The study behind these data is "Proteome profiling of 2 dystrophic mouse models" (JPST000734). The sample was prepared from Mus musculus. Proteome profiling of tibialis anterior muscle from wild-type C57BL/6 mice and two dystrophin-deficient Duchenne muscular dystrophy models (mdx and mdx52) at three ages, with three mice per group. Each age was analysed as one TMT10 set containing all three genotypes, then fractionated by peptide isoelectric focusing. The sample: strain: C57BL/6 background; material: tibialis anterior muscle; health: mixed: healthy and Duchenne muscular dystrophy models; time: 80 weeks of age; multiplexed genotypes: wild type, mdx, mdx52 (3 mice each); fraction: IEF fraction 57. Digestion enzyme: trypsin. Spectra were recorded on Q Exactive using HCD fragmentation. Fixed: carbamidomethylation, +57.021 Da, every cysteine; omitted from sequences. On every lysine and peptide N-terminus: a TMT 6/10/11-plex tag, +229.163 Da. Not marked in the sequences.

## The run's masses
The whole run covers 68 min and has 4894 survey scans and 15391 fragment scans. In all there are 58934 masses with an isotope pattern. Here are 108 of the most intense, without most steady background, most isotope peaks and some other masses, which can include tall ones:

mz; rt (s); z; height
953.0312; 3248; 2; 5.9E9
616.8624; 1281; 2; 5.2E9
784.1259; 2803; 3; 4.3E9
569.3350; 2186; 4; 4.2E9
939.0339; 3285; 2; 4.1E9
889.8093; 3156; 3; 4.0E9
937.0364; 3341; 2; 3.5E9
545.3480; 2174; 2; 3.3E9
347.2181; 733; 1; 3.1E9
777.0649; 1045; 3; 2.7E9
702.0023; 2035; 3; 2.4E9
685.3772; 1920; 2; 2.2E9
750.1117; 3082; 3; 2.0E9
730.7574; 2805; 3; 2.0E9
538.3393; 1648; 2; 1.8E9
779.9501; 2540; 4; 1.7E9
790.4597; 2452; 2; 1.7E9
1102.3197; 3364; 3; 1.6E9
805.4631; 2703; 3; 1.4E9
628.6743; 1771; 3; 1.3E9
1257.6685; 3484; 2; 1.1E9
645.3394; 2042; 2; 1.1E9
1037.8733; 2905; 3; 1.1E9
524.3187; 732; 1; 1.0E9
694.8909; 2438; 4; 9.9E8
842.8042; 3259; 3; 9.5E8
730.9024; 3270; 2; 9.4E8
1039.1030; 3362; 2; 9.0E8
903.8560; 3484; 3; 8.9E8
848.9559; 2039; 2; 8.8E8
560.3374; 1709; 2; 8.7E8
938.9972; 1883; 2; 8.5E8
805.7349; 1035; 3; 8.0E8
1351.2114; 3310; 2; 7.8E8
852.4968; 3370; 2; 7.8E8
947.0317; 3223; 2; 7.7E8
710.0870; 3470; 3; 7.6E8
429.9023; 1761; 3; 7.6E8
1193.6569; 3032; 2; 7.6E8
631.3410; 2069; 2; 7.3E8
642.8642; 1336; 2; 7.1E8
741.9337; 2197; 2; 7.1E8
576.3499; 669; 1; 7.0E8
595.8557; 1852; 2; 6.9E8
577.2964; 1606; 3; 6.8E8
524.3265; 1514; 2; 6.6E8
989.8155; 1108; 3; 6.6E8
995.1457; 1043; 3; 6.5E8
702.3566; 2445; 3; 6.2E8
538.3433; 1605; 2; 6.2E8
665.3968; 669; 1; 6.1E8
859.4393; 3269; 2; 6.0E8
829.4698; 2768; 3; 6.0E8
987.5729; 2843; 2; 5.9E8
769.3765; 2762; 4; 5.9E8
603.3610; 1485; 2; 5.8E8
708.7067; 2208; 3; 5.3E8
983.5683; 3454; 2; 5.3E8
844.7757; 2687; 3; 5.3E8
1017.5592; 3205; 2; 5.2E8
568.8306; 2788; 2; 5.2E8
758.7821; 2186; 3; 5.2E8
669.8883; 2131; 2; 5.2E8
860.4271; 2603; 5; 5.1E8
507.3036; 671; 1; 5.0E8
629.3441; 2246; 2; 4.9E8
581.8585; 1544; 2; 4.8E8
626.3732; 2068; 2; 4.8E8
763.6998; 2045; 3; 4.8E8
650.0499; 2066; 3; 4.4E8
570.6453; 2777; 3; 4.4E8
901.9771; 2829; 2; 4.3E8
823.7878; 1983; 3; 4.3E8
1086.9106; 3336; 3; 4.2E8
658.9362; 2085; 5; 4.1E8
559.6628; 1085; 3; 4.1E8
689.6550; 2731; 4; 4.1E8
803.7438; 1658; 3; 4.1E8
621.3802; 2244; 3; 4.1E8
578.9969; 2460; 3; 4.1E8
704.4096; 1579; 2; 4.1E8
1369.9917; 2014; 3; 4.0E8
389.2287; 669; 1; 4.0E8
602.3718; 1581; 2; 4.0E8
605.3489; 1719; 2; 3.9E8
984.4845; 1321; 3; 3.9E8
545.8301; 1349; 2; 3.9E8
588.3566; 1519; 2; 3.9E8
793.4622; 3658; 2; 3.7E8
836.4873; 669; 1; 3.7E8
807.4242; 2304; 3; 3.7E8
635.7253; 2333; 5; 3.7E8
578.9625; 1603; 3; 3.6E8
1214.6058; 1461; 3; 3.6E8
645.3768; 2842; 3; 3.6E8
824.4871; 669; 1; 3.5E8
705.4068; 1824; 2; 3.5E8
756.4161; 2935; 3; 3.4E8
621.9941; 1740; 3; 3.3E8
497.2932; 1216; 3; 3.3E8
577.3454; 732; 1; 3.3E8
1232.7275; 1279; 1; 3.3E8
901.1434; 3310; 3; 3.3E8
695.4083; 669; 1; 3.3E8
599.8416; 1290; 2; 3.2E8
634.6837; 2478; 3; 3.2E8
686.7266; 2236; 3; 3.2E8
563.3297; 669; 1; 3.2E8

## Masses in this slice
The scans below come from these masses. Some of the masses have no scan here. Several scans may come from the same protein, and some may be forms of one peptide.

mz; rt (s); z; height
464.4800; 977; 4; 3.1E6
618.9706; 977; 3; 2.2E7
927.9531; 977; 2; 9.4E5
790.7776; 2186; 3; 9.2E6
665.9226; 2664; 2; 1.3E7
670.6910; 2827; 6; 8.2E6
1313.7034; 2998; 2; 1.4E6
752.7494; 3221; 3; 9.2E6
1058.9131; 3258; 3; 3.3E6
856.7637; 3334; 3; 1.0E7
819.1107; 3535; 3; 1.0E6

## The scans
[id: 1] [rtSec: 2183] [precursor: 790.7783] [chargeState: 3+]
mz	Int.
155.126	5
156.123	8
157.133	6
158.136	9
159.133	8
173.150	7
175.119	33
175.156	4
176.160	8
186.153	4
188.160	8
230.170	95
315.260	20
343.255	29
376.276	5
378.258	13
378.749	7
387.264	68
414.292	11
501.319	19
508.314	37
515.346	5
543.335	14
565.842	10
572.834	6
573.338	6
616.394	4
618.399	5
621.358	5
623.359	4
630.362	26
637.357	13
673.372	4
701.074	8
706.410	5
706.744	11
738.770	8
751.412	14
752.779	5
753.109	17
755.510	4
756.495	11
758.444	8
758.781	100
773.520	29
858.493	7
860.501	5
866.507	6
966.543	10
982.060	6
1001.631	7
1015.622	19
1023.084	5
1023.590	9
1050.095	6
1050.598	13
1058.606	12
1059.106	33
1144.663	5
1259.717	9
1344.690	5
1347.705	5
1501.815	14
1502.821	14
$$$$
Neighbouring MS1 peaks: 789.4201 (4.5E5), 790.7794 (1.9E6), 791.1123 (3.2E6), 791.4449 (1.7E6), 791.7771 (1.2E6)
Candidate: not identified

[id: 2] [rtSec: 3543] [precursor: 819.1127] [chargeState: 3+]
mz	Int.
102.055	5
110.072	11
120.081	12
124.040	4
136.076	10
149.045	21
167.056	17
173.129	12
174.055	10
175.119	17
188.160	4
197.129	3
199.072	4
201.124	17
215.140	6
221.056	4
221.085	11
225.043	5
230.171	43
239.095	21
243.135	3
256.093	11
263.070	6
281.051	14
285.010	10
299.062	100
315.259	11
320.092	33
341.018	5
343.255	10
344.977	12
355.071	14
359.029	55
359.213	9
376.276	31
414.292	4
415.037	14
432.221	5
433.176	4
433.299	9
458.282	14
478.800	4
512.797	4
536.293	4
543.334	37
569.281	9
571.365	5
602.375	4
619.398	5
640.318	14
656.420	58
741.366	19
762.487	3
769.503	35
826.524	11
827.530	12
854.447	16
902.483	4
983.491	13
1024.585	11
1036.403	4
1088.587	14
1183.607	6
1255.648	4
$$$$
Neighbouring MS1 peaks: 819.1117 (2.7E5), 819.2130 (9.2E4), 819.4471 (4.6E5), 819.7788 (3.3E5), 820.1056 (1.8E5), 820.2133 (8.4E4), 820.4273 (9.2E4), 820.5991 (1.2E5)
Candidate: IAELLGM[Oxidation]DLASLEITAHNE[Methyl]R, probability 90%
From: Ryanodine receptor 1 (Ryr1, E9PZQ0)
Matched peaks:
102.06,imm(E)
110.07,imm(H)
175.12,y1
230.17,whole tag
315.26,a1
320.09,int(GM[Oxidation]D)
343.26,b1
414.29,b2
432.22,y3
433.18,int(LGM[Oxidation]D)
543.33,b3
569.28,y4
640.32,y5
656.42,b4
741.37,y6
769.50,b5
826.52,b6
827.53,b6 iso1
854.45,y7
983.49,y8
1024.59,b8-CH4SO
1088.59,b8
1183.61,y10

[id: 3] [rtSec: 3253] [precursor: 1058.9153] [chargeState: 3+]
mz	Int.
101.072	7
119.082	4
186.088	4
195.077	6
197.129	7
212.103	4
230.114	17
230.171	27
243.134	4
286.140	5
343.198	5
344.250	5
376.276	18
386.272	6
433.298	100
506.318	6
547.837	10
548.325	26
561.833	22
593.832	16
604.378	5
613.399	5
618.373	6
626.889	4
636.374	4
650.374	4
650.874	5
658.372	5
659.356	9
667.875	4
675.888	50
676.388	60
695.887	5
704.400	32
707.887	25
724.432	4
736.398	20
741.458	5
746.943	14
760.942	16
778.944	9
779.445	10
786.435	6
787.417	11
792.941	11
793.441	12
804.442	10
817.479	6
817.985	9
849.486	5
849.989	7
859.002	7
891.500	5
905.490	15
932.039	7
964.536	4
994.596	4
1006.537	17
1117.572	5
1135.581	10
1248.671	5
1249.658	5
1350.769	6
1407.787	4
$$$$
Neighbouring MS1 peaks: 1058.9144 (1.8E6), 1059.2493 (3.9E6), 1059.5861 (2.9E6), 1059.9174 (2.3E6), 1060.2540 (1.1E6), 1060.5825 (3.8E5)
Candidate: RVQQM[Oxidation]IGQIDGLITQLETTQQDGK, probability 99%
From: Mitochondrial proton/calcium exchanger protein (Letm1, Q9Z2I0)
Matched peaks:
101.07,imm(Q)
186.09,int(GQ)
212.10,int(TQ-H2O)
230.11,int(TQ)
230.17,whole tag
243.13,int(LE)
286.14,int(IDG)
343.20,int(ITQ)
376.28,y1
386.27,b1
433.30,y2
548.33,y3
593.83,b8++
613.40,b3
650.37,b9++
650.87,b9++ iso1
658.37,y4-H2O
659.36,y4-NH3
676.39,y4
707.89,b10++
724.43,b4-NH3
736.40,b11++
741.46,b4
786.44,y5-H2O
787.42,y5-NH3
792.94,b12++
793.44,b12++ iso1
804.44,y5
849.49,b13++
849.99,b13++ iso1
891.50,b14-NH3++
905.49,y6
994.60,b7-CH4SO
1006.54,y7
1117.57,y8-H2O
1135.58,y8
1248.67,y9
1350.77,b10-CH4SO
1407.79,b11-CH4SO

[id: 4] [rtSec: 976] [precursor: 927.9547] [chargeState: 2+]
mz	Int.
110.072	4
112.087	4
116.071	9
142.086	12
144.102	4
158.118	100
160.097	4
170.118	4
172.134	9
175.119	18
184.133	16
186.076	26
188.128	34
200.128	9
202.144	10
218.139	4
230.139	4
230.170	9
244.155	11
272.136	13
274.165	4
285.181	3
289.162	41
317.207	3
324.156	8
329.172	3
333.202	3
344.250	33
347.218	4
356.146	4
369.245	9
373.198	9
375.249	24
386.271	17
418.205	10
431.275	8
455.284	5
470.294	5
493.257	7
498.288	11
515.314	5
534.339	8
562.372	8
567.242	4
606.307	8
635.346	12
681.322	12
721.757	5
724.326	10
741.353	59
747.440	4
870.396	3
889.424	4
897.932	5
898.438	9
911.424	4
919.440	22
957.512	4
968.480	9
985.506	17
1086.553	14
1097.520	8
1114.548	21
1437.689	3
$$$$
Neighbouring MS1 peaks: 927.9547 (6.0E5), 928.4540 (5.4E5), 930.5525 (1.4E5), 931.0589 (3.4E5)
Candidate: REHFGEEPPEENR, probability 99%
From: Ryanodine receptor 1 (Ryr1, E9PZQ0)
Matched peaks:
110.07,imm(H)
112.09,imm(R-NH3)
175.12,y1
230.17,whole tag
272.14,y2-NH3
289.16,y2
324.16,int(EPP)
356.15,int(EEP)
386.27,b1
418.21,y3
493.26,b6++
498.29,b2-NH3
515.31,b2
567.24,int(PPEEN)
606.31,b8++
635.35,b3-NH3
724.33,y6-NH3
741.35,y6
870.40,y7
919.44,prec-NH3++
957.51,a6
968.48,b6-NH3
985.51,b6
1086.55,a7
1097.52,b7-NH3
1114.55,b7
1437.69,b10

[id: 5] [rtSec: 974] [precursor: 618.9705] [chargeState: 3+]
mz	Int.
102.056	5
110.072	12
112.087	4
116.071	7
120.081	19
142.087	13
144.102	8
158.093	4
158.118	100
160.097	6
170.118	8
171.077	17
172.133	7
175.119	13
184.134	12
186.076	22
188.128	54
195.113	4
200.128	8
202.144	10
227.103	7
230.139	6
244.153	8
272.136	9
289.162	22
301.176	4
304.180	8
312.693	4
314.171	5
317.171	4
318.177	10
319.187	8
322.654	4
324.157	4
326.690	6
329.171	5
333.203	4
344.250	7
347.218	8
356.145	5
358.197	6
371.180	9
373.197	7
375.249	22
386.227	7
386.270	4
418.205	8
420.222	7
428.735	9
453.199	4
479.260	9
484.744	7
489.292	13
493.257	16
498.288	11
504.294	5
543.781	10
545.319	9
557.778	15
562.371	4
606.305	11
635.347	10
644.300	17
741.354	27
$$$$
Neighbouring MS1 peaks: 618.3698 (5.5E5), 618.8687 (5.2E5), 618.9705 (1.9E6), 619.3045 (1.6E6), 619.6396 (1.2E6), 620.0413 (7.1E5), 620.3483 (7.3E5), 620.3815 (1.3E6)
The same neutral mass as scan 4, at another charge and at about the same time. Recurring here: scan 4's b1, b6++, b8++, y1, y2, y3 and y6.
Candidate: REHFGEEPPEENR, probability 99%
From: Ryanodine receptor 1 (Ryr1, E9PZQ0)
Matched peaks:
102.06,imm(E)
110.07,imm(H)
112.09,imm(R-NH3)
120.08,imm(F)
158.09,y1-NH3
175.12,y1
272.14,y2-NH3
289.16,y2
318.18,b3-NH3++
322.65,y5++
324.16,int(EPP)
326.69,b3++
356.15,int(EEP)
371.18,y6++
386.27,b1
418.21,y3
420.22,b5-NH3++
428.74,b5++
453.20,int(EEPP)
484.74,b6-NH3++
493.26,b6++
498.29,b2-NH3
557.78,b7++
606.31,b8++
635.35,b3-NH3
644.30,y5
741.35,y6

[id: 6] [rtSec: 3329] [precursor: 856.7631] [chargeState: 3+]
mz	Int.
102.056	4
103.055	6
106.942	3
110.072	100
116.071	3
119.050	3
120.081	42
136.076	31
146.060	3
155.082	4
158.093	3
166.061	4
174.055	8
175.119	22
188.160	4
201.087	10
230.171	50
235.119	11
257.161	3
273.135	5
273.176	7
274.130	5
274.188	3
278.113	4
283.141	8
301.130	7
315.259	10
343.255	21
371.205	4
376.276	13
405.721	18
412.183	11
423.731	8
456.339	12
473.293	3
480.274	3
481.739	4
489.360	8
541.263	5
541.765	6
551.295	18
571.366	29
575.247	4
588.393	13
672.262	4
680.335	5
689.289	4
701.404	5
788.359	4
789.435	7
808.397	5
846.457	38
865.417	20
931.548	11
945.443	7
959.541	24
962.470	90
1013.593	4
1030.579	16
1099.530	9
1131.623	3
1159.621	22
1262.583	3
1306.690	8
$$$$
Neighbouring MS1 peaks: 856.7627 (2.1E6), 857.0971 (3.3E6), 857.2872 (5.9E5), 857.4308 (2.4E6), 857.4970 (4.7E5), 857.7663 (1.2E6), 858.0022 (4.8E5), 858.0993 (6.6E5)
Candidate: LIDW[Dioxidation]GLAEFYHPGQEYNVR, probability 90%
From: Casein kinase II subunit alpha (Csnk2a1, Q60737)
Matched peaks:
102.06,imm(E)
110.07,imm(H)
120.08,imm(F)
136.08,imm(Y)
155.08,int(PG)
158.09,y1-NH3
175.12,y1
201.09,int(AE)
230.17,whole tag
235.12,int(HP)
257.16,y2-NH3
273.14,int(YH-CO)
274.19,y2
278.11,int(YN)
283.14,int(PGQ)
301.13,int(YH)
315.26,a1
343.26,b1
371.21,y3-NH3
412.18,int(PGQE)
456.34,b2
481.74,y8++
541.26,y9-H2O++
541.77,y9-H2O++ iso1
551.30,y4
571.37,b3
575.25,int(PGQEY)
680.34,y5
689.29,int(PGQEYN)
789.44,b4
808.40,y6
846.46,b5
865.42,y7
931.55,a6
945.44,y8-NH3
959.54,b6
962.47,y8
1030.58,b7
1099.53,y9
1131.62,a8
1159.62,b8
1262.58,y10
1306.69,b9

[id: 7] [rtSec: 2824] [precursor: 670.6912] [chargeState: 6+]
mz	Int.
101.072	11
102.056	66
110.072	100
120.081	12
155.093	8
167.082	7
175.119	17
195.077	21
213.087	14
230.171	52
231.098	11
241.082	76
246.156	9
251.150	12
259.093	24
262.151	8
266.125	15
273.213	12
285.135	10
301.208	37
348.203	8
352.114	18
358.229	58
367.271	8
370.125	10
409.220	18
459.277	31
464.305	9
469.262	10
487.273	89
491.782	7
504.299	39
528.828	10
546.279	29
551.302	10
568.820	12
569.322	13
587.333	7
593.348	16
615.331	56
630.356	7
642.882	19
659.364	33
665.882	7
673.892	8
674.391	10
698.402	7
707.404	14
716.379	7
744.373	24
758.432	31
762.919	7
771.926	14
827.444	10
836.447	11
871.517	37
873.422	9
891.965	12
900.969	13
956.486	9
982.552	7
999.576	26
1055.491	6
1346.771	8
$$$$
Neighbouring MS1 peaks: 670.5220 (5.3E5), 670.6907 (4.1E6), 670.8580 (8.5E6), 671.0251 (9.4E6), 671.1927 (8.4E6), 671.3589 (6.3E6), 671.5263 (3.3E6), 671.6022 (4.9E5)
Candidate: AGEQEEEEEEVEEKKPDPLHQLVLHFSR, probability 99%
From: Ryanodine receptor 1 (Ryr1, E9PZQ0)
Matched peaks:
101.07,imm(Q)
102.06,imm(E)
110.07,imm(H)
120.08,imm(F)
175.12,y1
213.09,int(PD)
230.17,whole tag
231.10,int(EE-CO)
241.08,int(EE-H2O)
251.15,int(LH)
259.09,int(EE)
262.15,y2
266.13,int(HQ)
273.21,a1
285.14,int(HF)
301.21,b1
348.20,int(PLH)
358.23,b2
409.22,y3
459.28,a3
469.26,b3-H2O
487.27,b3
491.78,y8-NH3++
546.28,y4
568.82,y9++
569.32,y9++ iso1
587.33,a4
615.33,b4
659.36,y5
673.89,y11++
674.39,y11++ iso1
716.38,a5
744.37,b5
758.43,y6
871.52,y7
873.42,b6
982.55,y8-NH3
999.58,y8
1346.77,y11

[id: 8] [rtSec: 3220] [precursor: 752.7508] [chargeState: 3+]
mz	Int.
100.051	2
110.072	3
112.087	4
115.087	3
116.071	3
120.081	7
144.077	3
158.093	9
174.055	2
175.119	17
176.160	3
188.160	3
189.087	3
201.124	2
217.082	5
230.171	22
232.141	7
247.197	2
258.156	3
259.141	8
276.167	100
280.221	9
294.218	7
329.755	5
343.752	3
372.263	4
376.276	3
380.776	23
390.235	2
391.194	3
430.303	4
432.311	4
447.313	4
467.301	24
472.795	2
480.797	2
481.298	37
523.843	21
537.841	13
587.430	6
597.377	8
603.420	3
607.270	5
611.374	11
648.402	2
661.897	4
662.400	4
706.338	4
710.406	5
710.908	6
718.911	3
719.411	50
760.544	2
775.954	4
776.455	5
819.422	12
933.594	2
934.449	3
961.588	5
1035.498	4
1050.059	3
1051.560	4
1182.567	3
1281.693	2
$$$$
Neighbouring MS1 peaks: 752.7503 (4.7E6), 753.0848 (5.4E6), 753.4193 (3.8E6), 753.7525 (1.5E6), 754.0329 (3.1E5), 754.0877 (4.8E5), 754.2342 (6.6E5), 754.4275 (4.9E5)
Candidate: KVGW[Dioxidation]IFTDLVSEDTR, probability 90%
From: Nuclear protein localization protein 4 homolog (Nploc4, P60670)
Matched peaks:
112.09,imm(R-NH3)
120.08,imm(F)
158.09,y1-NH3
175.12,y1
189.09,int(TD-CO)
217.08,int(TD)
230.17,whole tag
258.16,y2-H2O
259.14,y2-NH3
276.17,y2
294.22,b1++
343.75,b2++
372.26,b3++
391.19,y3
481.30,b4++
537.84,b5++
587.43,b1
607.27,y5
611.37,b6++
661.90,b7++
662.40,b7++ iso1
706.34,y6
710.41,b8-H2O++
710.91,b8-H2O++ iso1
719.41,b8++
775.95,b9++
776.46,b9++ iso1
819.42,y7
933.59,a4
934.45,y8
961.59,b4
1035.50,y9
1182.57,y10

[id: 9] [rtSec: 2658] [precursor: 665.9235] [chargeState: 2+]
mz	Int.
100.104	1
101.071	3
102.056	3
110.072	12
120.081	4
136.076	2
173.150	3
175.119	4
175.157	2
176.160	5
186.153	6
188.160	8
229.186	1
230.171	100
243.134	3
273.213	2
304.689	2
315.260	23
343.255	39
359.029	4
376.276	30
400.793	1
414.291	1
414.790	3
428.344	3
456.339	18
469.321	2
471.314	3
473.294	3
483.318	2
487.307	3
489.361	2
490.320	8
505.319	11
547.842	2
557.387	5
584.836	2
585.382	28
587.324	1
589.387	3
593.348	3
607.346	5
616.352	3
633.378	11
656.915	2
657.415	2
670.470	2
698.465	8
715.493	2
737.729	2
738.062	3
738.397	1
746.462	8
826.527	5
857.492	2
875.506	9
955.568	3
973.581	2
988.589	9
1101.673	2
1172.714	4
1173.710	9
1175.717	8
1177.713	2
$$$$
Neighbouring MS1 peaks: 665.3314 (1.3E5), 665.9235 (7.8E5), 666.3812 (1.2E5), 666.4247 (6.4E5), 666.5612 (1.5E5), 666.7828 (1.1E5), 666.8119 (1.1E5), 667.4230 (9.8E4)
Candidate: LIEIQEK, probability 85%; alternatively LLEIQEK, probability 15%
Mass alone cannot separate the I and L versions.
From: Pericentriolar material 1 protein (Pcm1, Q9R0L6) (or a close relative)
Matched peaks, assuming the first:
101.07,imm(Q)
102.06,imm(E)
230.17,whole tag
243.13,int(IE)
315.26,a1
343.26,b1
376.28,y1
428.34,a2
456.34,b2
487.31,y2-H2O
505.32,y2
557.39,a3
585.38,b3
616.35,y3-NH3
633.38,y3
656.92,prec-H2O++
657.42,prec-NH3++
670.47,a4
698.47,b4
746.46,y4
826.53,b5
857.49,y5-H2O
875.51,y5
955.57,b6
988.59,y6

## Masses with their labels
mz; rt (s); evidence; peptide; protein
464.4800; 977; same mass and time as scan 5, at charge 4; REHFGEEPPEENR; Ryr1
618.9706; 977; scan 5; REHFGEEPPEENR; Ryr1
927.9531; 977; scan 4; REHFGEEPPEENR; Ryr1
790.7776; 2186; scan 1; unknown; -
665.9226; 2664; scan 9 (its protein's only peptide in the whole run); LIEIQEK; Pcm1 (or a close relative) (rests on one peptide)
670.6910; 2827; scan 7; AGEQEEEEEEVEEKKPDPLHQLVLHFSR; Ryr1
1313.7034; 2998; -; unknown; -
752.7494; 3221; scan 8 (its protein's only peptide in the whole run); KVGW[Dioxidation]IFTDLVSEDTR; Nploc4 (rests on one peptide)
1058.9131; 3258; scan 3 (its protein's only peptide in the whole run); RVQQM[Oxidation]IGQIDGLITQLETTQQDGK; Letm1 (rests on one peptide)
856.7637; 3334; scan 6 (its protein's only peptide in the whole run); LIDW[Dioxidation]GLAEFYHPGQEYNVR; Csnk2a1 (rests on one peptide)
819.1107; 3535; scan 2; IAELLGM[Oxidation]DLASLEITAHNE[Methyl]R; Ryr1

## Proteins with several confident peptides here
- Scans 2, 4, 5 and 7: 3 peptides of Ryanodine receptor 1 (Ryr1, E9PZQ0). These scans cover residues 2404-2416, 3681-3708 and 4735-4754 of its 5035 residues.